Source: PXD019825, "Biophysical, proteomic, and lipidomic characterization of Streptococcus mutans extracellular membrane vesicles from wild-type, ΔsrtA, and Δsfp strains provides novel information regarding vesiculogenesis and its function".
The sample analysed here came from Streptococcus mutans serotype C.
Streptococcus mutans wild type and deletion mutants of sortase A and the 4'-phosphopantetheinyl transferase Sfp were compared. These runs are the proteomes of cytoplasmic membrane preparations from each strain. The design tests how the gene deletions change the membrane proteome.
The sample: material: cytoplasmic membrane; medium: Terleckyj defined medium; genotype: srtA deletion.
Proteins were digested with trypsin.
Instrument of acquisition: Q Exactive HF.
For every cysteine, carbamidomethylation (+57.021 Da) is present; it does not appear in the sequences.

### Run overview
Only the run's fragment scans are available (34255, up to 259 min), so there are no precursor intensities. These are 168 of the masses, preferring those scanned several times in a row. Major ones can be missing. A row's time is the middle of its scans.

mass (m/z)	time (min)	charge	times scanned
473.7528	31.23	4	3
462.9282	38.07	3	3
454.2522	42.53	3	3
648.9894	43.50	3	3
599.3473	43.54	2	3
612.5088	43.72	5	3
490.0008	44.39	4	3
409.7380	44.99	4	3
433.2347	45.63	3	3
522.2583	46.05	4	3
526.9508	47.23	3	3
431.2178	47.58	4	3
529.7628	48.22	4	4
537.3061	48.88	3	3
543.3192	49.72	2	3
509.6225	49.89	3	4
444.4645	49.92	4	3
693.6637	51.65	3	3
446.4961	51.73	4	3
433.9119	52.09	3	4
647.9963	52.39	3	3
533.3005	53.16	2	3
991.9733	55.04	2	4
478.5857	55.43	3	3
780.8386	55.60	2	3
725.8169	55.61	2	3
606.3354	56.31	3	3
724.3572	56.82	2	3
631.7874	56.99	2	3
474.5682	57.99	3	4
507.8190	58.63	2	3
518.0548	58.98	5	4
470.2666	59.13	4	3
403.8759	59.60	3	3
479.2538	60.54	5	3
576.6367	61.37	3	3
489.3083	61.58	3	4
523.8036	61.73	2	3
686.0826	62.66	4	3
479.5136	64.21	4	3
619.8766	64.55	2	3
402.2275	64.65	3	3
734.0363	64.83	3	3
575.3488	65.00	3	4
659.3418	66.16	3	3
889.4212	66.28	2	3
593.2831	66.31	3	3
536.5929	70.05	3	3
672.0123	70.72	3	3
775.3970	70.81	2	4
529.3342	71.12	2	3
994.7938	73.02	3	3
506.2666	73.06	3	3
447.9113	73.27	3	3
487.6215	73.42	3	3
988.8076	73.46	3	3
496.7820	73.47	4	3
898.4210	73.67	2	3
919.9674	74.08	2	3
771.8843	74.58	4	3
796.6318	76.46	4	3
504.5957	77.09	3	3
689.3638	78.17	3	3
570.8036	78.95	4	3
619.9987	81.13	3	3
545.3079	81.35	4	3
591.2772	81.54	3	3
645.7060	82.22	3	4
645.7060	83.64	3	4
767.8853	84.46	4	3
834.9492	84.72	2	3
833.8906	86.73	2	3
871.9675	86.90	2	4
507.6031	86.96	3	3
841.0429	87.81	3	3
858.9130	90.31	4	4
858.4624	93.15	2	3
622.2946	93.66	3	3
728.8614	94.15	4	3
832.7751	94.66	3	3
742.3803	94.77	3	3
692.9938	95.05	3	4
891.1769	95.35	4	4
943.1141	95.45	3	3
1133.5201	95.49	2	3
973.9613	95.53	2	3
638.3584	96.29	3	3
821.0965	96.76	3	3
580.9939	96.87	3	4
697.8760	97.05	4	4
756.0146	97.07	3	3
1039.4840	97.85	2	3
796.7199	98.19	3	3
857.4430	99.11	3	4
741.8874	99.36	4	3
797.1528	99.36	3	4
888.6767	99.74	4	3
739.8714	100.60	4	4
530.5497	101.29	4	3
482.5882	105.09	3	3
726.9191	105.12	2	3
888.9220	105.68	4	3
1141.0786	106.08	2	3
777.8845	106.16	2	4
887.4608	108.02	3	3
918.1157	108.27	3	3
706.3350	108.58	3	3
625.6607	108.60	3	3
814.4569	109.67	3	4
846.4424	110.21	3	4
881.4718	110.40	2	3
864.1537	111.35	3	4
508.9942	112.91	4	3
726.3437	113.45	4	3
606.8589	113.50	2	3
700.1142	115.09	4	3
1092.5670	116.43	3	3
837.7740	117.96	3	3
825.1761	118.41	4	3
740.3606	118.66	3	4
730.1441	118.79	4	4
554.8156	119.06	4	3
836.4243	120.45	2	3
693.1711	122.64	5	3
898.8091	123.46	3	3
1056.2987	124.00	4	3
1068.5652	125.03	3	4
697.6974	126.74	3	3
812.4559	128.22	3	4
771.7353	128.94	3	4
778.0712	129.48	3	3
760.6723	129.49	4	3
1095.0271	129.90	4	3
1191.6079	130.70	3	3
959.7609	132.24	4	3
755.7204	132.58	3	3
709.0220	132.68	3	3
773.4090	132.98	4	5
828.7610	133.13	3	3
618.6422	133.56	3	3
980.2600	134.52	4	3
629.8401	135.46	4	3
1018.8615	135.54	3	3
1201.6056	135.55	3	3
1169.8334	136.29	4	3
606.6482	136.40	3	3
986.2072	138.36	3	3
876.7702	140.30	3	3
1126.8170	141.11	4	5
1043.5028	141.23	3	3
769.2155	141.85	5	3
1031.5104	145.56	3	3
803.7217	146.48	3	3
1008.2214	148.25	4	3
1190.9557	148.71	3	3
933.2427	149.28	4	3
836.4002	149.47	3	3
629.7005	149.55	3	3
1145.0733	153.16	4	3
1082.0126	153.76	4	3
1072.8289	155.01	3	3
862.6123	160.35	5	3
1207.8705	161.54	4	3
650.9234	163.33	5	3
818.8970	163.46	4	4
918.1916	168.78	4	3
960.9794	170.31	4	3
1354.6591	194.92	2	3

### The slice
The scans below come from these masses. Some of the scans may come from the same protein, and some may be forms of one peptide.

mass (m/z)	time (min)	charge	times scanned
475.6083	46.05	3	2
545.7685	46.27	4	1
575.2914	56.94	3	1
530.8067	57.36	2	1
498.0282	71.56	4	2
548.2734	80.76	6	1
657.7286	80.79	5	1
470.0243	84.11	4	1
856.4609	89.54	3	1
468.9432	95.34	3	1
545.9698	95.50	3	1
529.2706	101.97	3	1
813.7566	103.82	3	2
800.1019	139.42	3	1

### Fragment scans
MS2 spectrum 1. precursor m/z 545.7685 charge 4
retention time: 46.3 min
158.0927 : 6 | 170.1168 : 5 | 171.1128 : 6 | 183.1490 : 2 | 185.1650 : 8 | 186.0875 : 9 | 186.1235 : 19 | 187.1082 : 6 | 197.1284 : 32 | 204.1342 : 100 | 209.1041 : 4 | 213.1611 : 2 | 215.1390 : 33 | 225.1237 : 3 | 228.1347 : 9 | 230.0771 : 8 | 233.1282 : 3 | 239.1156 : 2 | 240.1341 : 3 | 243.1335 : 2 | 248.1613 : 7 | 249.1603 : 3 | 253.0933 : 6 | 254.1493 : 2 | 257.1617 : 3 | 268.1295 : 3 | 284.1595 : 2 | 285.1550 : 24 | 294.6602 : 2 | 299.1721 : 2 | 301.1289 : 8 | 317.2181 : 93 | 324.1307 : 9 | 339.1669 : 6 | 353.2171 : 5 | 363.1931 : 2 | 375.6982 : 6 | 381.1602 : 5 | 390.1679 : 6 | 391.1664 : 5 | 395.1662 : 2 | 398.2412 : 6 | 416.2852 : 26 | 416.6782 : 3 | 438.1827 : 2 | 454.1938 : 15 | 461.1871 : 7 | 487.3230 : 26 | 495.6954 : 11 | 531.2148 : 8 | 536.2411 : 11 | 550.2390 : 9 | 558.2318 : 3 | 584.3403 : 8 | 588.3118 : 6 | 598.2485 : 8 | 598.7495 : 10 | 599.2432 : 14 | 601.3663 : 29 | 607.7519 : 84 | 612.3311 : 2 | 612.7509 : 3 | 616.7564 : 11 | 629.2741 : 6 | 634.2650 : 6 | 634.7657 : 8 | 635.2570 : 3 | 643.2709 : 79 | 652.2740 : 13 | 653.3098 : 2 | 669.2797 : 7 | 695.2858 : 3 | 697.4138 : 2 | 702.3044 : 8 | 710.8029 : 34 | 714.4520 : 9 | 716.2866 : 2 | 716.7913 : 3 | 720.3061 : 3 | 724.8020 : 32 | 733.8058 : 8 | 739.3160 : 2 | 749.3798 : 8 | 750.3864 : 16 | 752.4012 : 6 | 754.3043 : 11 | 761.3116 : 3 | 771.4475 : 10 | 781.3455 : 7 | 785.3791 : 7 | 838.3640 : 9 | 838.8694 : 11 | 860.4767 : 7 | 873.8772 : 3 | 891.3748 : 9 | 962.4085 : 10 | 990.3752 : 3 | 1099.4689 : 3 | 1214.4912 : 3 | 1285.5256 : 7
Plausible peptides:
1. EINDYHHAHDAYLNAVIGK, 0.99
Annotated peaks:
int NA-CO	158.0927
int AV	171.1128
int VI-CO	185.1650
int NA	186.0875
y2-H2O+	186.1235
y2-NH3+	187.1082
y2+	204.1342
int HA	209.1041
int VI	213.1611
a2+	215.1390
b2-H2O+	225.1237
int IN	228.1347
int ND	230.0771
b2+	243.1335
int HD	253.0933
int NAV	285.1550
int LNA	299.1721
int YH	301.1289
y3+	317.2181
int AHD	324.1307
b3-H2O+	339.1669
int AHDA	395.1662
int LNAV	398.2412
y4+	416.2852
b4-H2O+	454.1938
int HAHD	461.1871
y5+	487.3230
b9-H2O++	550.2390
y6-NH3+	584.3403
y6+	601.3663
b10-H2O++	607.7519
b10++	616.7564
b11-H2O++	643.2709
b11++	652.2740
y7+	714.4520
b12-H2O++	724.8020
b12++	733.8058
b13-H2O++	781.3455
b14-H2O++	838.3640
b14-H2O++ isotope	838.8694
b15-H2O++	873.8772
b7-H2O+	891.3748
b8-H2O+	962.4085
b9-H2O+	1099.4689
b10-H2O+	1214.4912
b11-H2O+	1285.5256

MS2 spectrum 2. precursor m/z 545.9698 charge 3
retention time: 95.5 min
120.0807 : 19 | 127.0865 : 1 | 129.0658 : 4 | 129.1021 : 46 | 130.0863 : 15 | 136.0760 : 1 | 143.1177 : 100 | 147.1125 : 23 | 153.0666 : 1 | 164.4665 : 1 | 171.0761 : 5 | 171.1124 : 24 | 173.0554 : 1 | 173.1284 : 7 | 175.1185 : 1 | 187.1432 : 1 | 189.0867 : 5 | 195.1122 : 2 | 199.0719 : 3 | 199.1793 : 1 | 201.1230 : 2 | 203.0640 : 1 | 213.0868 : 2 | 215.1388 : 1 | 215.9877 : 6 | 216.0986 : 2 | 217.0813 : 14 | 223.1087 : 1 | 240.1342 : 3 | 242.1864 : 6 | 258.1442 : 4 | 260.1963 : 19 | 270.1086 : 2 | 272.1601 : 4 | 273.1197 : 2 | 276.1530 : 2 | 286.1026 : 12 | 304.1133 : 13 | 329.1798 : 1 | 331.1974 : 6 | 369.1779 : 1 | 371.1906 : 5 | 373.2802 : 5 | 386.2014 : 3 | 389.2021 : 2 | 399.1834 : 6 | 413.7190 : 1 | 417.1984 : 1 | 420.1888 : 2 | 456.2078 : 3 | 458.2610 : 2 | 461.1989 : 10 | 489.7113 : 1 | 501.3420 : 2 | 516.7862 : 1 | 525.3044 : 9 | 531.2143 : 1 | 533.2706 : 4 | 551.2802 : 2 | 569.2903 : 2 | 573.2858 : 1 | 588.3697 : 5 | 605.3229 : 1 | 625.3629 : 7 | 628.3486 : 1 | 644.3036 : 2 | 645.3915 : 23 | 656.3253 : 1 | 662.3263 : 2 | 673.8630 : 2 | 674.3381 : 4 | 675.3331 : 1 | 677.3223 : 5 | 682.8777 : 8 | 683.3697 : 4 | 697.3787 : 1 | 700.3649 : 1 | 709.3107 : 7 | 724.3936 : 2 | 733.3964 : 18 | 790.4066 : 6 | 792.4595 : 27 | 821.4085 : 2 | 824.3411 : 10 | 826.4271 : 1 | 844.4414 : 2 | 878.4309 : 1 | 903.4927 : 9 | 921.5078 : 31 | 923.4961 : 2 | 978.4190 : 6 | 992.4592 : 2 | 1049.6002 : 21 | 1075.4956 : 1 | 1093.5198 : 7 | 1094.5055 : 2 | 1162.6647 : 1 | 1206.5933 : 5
Plausible peptides:
1. GLTDSIKEFGSQILK, 0.99
Annotated peaks:
imm(F)	120.0807
y1-H2O+	129.1021
y1-NH3+	130.0863
a2+	143.1177
y1+	147.1125
b2+	171.1124
int SI-CO	173.1284
y3++	187.1432
int TD-CO	189.0867
int TD-H2O	199.0719
int SI	201.1230
int DS	203.0640
int LT	215.1388
int SQ	216.0986
int TD	217.0813
int KE-H2O	240.1342
y2-H2O+	242.1864
int KE	258.1442
y2+	260.1963
b3+	272.1601
int GSQ	273.1197
int TDS-H2O	286.1026
int TDS	304.1133
int SQI	329.1798
b4-H2O+	369.1779
y3+	373.2802
int GSQI	386.2014
b8-H2O++	413.7190
int LTDS	417.1984
int FGSQ	420.1888
b5-H2O+	456.2078
int SIKE	458.2610
y4+	501.3420
y9-NH3++	516.7862
y9++	525.3044
b6-H2O+	569.2903
y5+	588.3697
y11++	625.3629
y6+	645.3915
y12-H2O++	673.8630
y12++	682.8777
b7-H2O+	697.3787
y13-H2O++	724.3936
y13++	733.3964
y7+	792.4595
b8-H2O+	826.4271
b8+	844.4414
y8-H2O+	903.4927
y8+	921.5078
y9+	1049.6002

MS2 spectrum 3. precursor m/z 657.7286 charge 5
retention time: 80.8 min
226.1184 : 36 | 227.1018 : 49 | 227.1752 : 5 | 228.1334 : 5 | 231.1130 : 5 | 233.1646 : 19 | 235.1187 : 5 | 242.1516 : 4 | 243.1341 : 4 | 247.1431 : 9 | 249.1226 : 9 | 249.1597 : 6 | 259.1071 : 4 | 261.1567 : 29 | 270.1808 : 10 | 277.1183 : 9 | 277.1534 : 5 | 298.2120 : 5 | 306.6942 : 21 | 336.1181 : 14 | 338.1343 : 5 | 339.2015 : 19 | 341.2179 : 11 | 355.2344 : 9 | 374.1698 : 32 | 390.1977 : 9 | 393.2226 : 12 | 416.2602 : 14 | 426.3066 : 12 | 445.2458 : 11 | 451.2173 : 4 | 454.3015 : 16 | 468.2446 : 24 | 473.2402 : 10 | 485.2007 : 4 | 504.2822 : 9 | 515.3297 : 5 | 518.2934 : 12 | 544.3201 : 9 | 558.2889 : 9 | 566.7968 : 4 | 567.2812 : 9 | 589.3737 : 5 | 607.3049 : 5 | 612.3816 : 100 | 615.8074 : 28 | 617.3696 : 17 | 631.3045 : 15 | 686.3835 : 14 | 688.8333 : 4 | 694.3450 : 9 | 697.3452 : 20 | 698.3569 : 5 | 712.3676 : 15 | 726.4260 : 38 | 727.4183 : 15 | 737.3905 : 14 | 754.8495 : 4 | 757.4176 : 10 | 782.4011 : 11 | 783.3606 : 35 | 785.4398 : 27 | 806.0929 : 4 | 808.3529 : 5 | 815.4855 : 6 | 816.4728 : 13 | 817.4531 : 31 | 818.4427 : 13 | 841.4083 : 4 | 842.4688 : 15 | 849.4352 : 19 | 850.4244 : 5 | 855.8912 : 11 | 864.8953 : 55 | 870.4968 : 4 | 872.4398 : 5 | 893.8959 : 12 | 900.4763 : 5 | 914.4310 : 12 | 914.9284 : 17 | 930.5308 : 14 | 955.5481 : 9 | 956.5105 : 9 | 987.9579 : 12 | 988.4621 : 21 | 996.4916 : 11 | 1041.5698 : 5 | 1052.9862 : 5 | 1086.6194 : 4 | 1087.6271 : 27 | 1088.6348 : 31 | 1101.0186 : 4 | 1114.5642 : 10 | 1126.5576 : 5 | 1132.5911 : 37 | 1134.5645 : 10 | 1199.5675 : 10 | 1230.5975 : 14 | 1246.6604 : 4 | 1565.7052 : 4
Plausible peptides:
1. ALLGVYPQLEPEFVYGDYPHFHGHKENK, 0.99
Annotated peaks:
y2+	261.1567
int LGV	270.1808
b3+	298.2120
int YGD	336.1181
int PQL	339.2015
b4+	355.2344
int PEF	374.1698
y3+	390.1977
a5+	426.3066
b5+	454.3015
int PQLE	468.2446
int PEFV	473.2402
y4+	518.2934
y9-H2O++	558.2889
y9++	567.2812
a6+	589.3737
y10-NH3++	607.3049
y10++	615.8074
b6+	617.3696
y11-NH3++	688.8333
y11++	697.3452
y6+	712.3676
y12++	754.8495
y13++	783.3606
b8+	842.4688
y7+	849.4352
y14-H2O++	855.8912
y14++	864.8953
y15++	914.4310
y15++ isotope	914.9284
b9+	955.5481
y16++	987.9579
y16++ isotope	988.4621
y8+	996.4916
y18++	1101.0186
y10+	1230.5975
y13+	1565.7052
Probable co-eluting peptide: IFIKGEEISDLNPVQLR [z=3] - y3+ 416.2602, y4+ 515.3297, y5+ 612.3816, y6+ 726.4260, b8+ 930.5308, y9+ 1041.5698, b10+ 1132.5911

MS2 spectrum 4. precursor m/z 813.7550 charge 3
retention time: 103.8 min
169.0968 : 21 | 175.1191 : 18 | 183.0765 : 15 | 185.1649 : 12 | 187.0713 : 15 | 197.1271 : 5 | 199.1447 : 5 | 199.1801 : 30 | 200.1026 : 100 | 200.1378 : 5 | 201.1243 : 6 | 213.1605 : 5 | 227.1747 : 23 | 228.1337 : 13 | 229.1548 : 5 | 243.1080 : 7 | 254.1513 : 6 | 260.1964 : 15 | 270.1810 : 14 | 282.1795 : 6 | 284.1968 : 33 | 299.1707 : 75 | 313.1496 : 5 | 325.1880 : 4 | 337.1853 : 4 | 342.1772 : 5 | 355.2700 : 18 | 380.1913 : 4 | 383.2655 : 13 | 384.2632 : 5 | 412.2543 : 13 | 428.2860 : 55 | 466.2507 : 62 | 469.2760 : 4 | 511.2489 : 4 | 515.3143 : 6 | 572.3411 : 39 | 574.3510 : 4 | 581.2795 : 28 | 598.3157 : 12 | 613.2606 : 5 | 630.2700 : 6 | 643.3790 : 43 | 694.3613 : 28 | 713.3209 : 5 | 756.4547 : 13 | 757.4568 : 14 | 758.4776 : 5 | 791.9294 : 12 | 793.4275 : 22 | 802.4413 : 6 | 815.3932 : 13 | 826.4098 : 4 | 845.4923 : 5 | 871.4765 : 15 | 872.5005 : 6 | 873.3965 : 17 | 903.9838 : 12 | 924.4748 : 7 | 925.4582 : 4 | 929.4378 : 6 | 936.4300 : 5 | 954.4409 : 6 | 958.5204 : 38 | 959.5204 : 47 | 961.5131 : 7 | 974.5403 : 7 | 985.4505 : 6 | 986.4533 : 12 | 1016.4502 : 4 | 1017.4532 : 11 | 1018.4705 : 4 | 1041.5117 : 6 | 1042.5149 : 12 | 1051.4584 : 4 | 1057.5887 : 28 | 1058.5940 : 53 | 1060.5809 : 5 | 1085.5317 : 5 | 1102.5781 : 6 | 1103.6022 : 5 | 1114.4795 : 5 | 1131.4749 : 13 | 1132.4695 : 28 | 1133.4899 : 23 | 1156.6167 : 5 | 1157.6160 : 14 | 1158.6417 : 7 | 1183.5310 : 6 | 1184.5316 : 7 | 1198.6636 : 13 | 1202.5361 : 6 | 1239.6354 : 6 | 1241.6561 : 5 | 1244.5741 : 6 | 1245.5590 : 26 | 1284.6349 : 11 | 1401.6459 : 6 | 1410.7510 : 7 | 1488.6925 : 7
Plausible peptides:
1. AQVIGETDNLNQVVSDIAGSPAIK, 0.90
Annotated peaks:
b2-NH3+	183.0765
b2+	200.1026
y2+	260.1964
int VIG	270.1810
int PAI	282.1795
b3+	299.1707
int AGSP	313.1496
int NLN	342.1772
b4+	412.2543
y4+	428.2860
b5+	469.2760
y5+	515.3143
y6+	572.3411
b6+	598.3157
y7+	643.3790
y8+	756.4547
y9+	871.4765
y10+	958.5204
b10+	1041.5117
y11+	1057.5887
Probable co-eluting peptide: DAFEHILCGASMVQIGTALHQEGPQIFKR [z=4] - y1+ 175.1191, b2+ 187.0713, b6+ 713.3209, b7+ 826.4098, y7+ 845.4923, y8+ 974.5403

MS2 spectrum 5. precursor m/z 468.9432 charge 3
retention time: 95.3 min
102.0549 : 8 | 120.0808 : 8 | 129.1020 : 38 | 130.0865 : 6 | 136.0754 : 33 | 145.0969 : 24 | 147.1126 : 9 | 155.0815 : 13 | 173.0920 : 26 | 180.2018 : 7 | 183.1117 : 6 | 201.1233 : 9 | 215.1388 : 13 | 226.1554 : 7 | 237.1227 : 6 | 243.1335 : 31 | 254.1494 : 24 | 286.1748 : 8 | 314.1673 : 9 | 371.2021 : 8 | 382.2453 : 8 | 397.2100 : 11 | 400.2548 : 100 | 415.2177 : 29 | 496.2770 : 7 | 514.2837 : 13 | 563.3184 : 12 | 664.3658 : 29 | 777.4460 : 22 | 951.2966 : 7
Plausible peptides:
1. TALEVLLTYPGVK with an M+1 precursor, 0.90
Annotated peaks:
imm(E)	102.0549
y1-H2O+	129.1020
y1-NH3+	130.0865
imm(Y)	136.0754
a2+	145.0969
y1+	147.1126
b2-H2O+	155.0815
b2+	173.0920
int LT	215.1388
int LE	243.1335
int PGV	254.1494
b3+	286.1748
y4-H2O+	382.2453
b4-H2O+	397.2100
y4+	400.2548
b4+	415.2177
b5-H2O+	496.2770
b5+	514.2837
y5+	563.3184
y6+	664.3658
y7+	777.4460

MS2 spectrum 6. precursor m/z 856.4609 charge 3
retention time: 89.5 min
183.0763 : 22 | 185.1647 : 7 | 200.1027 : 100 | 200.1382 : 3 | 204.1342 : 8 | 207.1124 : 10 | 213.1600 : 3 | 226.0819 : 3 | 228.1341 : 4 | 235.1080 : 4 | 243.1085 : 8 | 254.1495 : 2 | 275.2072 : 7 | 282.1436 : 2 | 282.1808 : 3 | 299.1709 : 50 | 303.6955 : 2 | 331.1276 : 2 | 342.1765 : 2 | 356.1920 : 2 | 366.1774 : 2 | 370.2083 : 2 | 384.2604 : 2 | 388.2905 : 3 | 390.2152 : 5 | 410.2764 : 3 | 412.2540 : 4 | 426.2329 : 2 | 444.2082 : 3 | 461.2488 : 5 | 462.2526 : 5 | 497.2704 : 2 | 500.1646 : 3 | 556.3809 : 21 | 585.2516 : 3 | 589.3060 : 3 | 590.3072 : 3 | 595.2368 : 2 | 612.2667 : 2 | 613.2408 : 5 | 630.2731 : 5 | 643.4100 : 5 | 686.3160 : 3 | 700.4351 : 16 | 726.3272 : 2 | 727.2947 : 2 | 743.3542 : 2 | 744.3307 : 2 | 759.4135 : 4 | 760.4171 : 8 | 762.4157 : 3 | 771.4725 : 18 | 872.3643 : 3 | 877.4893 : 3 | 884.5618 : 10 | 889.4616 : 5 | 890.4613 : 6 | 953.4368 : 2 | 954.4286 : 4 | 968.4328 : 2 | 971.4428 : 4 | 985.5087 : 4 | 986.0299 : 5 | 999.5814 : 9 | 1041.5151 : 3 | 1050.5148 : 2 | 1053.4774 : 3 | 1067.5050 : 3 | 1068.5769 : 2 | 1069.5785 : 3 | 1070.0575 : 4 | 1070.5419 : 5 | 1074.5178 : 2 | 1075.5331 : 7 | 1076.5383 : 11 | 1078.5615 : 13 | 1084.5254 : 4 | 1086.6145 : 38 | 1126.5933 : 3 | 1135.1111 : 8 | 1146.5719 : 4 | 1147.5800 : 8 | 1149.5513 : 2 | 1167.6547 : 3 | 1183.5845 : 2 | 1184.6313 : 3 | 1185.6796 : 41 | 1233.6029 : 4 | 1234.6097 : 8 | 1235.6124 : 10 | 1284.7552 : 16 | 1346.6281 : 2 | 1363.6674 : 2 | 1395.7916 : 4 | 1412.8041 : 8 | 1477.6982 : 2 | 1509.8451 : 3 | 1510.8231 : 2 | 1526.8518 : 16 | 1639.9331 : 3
Against scan 4, this peptide measures about 128.12 Da heavier. The peaks in common include that scan's b2+, b3+, b4+ and b10+. Moved by the same mass: that scan's y8+ to 884.5618 (y9+ here), y9+ to 999.5814 (y10+ here), y10+ to 1086.6145 (y11+ here).
Plausible peptides:
1. AQVIGETDNLNQVVSDIAGSPAIKK, 0.99
Annotated peaks:
b2-NH3+	183.0763
int VI-CO	185.1647
b2+	200.1027
int QV-CO	200.1382
int VI	213.1600
int QV	228.1341
int NQ	243.1085
y2+	275.2072
b3-NH3+	282.1436
int PAI	282.1808
b3+	299.1709
int NLN	342.1765
int LNQ	356.1920
a4+	384.2604
y3+	388.2905
int PAIK	410.2764
b4+	412.2540
int TDNL	444.2082
y5+	556.3809
y6+	643.4100
y7+	700.4351
y8+	771.4725
y17++	877.4893
y9+	884.5618
y10+	999.5814
b10+	1041.5151
y11-NH3+	1069.5785
y21-NH3++	1070.0575
y21++	1078.5615
y11+	1086.6145
y22-NH3++	1126.5933
y22++	1135.1111
y23++	1184.6313
y12+	1185.6796
y13+	1284.7552
y14-NH3+	1395.7916
y14+	1412.8041
y15+	1526.8518
y16+	1639.9331
Probable co-eluting peptide: SFNQSAWEGLQAWGK [z=2] - y2+ 204.1342, b2+ 235.1080, y3+ 390.2152, y4+ 461.2488, y5+ 589.3060, y7+ 759.4135

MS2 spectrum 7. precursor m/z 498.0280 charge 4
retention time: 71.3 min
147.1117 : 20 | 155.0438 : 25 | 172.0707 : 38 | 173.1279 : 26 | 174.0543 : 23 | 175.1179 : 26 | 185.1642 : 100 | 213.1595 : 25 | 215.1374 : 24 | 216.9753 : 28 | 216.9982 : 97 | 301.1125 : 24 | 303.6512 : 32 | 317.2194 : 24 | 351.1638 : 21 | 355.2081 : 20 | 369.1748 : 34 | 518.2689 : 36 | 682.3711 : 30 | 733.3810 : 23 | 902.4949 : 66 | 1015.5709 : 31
Plausible peptides:
1. GNEIVLPNHLGTLLYHAK, 0.90
Annotated peaks:
y1+	147.1117
b2-NH3+	155.0438
b2+	172.0707
b3+	301.1125
y3+	355.2081
y4+	518.2689
y12++	682.3711

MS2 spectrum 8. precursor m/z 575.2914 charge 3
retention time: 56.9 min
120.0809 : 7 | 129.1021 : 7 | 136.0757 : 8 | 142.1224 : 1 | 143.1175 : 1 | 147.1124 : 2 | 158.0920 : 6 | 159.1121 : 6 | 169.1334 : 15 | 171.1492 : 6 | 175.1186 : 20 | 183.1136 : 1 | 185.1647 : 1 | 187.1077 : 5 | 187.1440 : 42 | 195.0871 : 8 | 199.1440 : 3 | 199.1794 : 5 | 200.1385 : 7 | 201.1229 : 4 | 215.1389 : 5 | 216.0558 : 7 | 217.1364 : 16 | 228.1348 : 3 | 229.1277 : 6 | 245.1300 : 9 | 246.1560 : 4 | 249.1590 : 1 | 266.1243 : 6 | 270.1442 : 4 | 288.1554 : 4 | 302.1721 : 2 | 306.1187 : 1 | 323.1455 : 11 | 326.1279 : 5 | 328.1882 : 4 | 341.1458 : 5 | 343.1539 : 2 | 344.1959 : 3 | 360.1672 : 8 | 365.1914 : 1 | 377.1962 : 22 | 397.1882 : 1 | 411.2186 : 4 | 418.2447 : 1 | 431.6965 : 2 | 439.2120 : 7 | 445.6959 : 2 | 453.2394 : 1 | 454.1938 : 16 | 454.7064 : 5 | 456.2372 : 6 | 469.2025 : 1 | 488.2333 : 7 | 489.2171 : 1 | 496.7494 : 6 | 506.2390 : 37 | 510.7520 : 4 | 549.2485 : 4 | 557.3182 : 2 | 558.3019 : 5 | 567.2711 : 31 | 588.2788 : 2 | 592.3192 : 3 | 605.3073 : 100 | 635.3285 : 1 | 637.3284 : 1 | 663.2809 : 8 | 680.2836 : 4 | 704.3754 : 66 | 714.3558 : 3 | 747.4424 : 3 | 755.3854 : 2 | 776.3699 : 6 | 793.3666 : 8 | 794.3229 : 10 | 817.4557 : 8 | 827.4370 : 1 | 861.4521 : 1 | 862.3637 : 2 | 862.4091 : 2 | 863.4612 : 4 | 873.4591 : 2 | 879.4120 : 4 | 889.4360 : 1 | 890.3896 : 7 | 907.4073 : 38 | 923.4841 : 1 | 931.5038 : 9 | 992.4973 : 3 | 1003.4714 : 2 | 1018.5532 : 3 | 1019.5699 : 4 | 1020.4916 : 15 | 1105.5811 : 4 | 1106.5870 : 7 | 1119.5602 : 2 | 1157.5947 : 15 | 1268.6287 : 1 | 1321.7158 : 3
Plausible peptides:
1. IMGHQPENIVVEMAR, 0.99
Annotated peaks:
y1-NH3+	158.0920
int VV-CO	171.1492
y1+	175.1186
int GH	195.0871
int VV	199.1440
int NI-CO	200.1385
a2+	217.1364
int NI	228.1348
y2-NH3+	229.1277
b2+	245.1300
y2+	246.1560
int HQ	266.1243
int GHQ	323.1455
int MGH	326.1279
int VVE	328.1882
int PEN	341.1458
y3-NH3+	360.1672
y3+	377.1962
b7++	397.1882
a4+	411.2186
b4+	439.2120
b8-NH3++	445.6959
int QPEN	469.2025
y4-H2O+	488.2333
y4-NH3+	489.2171
y4+	506.2390
b9++	510.7520
b5+	567.2711
y5-NH3+	588.2788
y5+	605.3073
y6+	704.3754
b7+	793.3666
y7+	817.4557
a8+	879.4120
b8-NH3+	890.3896
b8+	907.4073
y8+	931.5038
a9+	992.4973
b9-NH3+	1003.4714
b9+	1020.4916
b10+	1119.5602
y10+	1157.5947
y11-NH3+	1268.6287

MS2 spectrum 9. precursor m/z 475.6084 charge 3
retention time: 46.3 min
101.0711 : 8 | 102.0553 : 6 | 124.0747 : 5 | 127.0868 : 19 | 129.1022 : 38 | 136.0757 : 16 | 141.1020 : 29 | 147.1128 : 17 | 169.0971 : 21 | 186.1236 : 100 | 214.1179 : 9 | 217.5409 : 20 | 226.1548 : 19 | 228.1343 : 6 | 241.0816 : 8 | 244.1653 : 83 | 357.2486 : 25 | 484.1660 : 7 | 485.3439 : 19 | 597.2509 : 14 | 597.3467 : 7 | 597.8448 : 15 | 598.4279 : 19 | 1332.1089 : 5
Plausible peptides:
1. NVQEENIIKLPK, 0.99
Annotated peaks:
imm(Q)	101.0711
imm(E)	102.0553
y1-H2O+	129.1022
y1+	147.1128
a2+	186.1236
b2+	214.1179
y2-H2O+	226.1548
int VQ	228.1343
y2+	244.1653
y3+	357.2486
y4+	485.3439
y10-H2O++	597.3467
y10-NH3++	597.8448
y5+	598.4279

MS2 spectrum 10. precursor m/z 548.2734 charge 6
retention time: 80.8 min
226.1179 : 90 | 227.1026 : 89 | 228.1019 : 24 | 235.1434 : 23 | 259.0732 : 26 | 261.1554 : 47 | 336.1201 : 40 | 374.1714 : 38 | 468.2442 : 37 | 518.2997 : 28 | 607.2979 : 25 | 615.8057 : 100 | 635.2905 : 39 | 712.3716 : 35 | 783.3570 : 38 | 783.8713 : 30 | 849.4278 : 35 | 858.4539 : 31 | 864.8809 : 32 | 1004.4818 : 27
The same neutral mass as scan 3, in a different charge state and at about the same time. Shared peaks include that scan's y2+, y4+, y6+, y7+, y10++, y13++ and y14++.
Plausible peptides:
1. ALLGVYPQLEPEFVYGDYPHFHGHKENK, 0.90
Annotated peaks:
int PQ	226.1179
int EP	227.1026
y2+	261.1554
int YGD	336.1201
int PEF	374.1714
int PQLE	468.2442
y4+	518.2997
y10-NH3++	607.2979
y10++	615.8057
y6+	712.3716
y13++	783.3570
y7+	849.4278
y14++	864.8809

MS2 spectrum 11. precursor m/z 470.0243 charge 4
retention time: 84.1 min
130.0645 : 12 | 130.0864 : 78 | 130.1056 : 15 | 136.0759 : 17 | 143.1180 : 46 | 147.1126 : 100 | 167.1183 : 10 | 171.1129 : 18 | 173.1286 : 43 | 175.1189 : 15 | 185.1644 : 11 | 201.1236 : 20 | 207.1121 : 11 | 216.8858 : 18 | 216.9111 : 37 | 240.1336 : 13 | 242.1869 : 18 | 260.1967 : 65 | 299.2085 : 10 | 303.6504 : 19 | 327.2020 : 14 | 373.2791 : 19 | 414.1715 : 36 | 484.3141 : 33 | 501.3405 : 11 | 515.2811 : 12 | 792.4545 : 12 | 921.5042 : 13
Compared with scan 2, this peptide measures about 241.18 Da heavier. The peaks in common include scan 2's y1+, y2+, y3+, y4+, y7+ and y8+.
Plausible peptides:
1. LKGLTDSIKEFGSQILK, 0.99
Annotated peaks:
y1-NH3+	130.0864
int GL-CO	143.1180
y1+	147.1126
int GL	171.1129
int SI-CO	173.1286
int SI	201.1236
b2+	242.1869
y2+	260.1967
b3+	299.2085
y3+	373.2791
y4-NH3+	484.3141
y4+	501.3405
y7+	792.4545
y8+	921.5042

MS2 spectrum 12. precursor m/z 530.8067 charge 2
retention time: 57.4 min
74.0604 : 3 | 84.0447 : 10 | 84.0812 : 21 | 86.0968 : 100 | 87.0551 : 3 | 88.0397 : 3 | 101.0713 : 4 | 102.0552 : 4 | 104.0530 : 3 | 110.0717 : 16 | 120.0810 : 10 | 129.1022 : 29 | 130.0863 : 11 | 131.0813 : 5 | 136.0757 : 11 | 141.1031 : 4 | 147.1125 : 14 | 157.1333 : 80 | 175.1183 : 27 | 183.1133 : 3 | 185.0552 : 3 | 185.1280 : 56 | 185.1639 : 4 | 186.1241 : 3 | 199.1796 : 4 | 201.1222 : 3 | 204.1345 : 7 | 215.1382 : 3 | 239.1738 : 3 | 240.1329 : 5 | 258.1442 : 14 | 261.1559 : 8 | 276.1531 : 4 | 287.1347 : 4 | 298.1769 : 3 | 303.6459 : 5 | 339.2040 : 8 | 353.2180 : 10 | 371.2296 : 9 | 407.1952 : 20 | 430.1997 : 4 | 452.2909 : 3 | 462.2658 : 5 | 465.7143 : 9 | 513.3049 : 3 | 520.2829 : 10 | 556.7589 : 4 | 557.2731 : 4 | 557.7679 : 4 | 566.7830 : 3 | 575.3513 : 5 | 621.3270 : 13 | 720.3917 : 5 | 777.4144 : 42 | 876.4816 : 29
Plausible peptides:
1. ALVGVTIMEK, 0.99
Annotated peaks:
imm(T)	74.0604
imm(E-H2O)	84.0447
imm(K-NH3)	84.0812
imm(L/I)	86.0968
imm(E)	102.0552
imm(M)	104.0530
y1-H2O+	129.1022
y1-NH3+	130.0863
y1+	147.1125
a2+	157.1333
int VT-H2O	183.1133
b2+	185.1280
int VT	201.1222
int TI	215.1382
y2-H2O+	258.1442
y2+	276.1531
int GVTI	371.2296
y3+	407.1952
y4+	520.2829
y5+	621.3270
y6+	720.3917
y7+	777.4144
y8+	876.4816

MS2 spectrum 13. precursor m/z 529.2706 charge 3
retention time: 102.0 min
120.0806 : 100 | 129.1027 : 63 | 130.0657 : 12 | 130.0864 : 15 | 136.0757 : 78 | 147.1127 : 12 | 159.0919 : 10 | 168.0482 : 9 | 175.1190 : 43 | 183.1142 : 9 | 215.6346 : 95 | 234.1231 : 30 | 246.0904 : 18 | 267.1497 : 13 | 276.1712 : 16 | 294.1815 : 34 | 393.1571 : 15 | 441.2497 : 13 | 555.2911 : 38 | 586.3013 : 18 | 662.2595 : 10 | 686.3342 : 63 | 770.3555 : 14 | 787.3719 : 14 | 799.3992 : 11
Plausible peptides:
1. KFFYSNIMNFFK, 0.90
Annotated peaks:
imm(F)	120.0806
y1-H2O+	129.1027
y1-NH3+	130.0864
imm(Y)	136.0757
y1+	147.1127
int MN	246.0904
b2+	276.1712
y2+	294.1815
int MNF	393.1571
y3+	441.2497
y4+	555.2911
b4+	586.3013
y5+	686.3342
b6-NH3+	770.3555
b6+	787.3719

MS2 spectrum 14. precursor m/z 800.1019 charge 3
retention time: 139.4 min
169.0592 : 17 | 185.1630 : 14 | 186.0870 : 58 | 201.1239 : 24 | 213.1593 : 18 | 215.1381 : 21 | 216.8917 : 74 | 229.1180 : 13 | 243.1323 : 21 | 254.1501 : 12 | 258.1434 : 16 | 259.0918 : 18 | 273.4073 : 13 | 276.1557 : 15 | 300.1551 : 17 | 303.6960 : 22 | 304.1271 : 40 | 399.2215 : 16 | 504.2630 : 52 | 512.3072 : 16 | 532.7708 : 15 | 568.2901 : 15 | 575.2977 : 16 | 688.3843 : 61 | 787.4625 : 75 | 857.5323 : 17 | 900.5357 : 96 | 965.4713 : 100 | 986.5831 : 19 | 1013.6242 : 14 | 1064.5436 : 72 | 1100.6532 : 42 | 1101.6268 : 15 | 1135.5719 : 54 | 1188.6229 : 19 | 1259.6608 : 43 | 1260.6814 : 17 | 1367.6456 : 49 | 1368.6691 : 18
Plausible peptides:
1. KYGGFDSPIVAYSILVIADIEK, 0.99
Annotated peaks:
int IV-CO	185.1630
int SI	201.1239
int IV	213.1593
int IE-CO	215.1381
int DI	229.1180
int IE	243.1323
y2-H2O+	258.1434
y2+	276.1557
int IAD	300.1551
int VIAD	399.2215
y4+	504.2630
b10++	532.7708
b11++	568.2901
y5+	575.2977
y6+	688.3843
y7+	787.4625
y8+	900.5357
b9+	965.4713
y9+	1013.6242
b10+	1064.5436
y10+	1100.6532
b11+	1135.5719
b13-H2O+	1367.6456

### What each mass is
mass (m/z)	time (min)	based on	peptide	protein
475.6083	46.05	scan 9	NVQEENIIKLPK	cas9
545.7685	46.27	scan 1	EINDYHHAHDAYLNAVIGK	cas9
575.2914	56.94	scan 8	IMGHQPENIVVEMAR	cas9
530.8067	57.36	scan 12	ALVGVTIMEK	cas9
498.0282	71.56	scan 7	GNEIVLPNHLGTLLYHAK	cas9
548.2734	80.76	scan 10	ALLGVYPQLEPEFVYGDYPHFHGHKENK	cas9
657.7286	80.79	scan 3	ALLGVYPQLEPEFVYGDYPHFHGHKENK	cas9
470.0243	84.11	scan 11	LKGLTDSIKEFGSQILK	cas9
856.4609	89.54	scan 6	AQVIGETDNLNQVVSDIAGSPAIKK	cas9
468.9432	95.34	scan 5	TALEVLLTYPGVK with an M+1 precursor	cysE
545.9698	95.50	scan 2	GLTDSIKEFGSQILK	cas9
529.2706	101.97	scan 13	KFFYSNIMNFFK	cas9
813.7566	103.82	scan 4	AQVIGETDNLNQVVSDIAGSPAIK	cas9
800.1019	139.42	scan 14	KYGGFDSPIVAYSILVIADIEK	cas9

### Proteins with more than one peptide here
- Scans 1, 2, 3, 4, 6, 7, 8, 9, 10, 11, 12, 13 and 14: 12 peptides of CRISPR-associated endonuclease Cas9 (cas9, Q8DTE3). These scans cover residues 712-736, 751-765, 781-797, 977-1023, 1028-1039, 1112-1133, 1144-1153, 1171-1182 and 1205-1222 of its 1345 residues.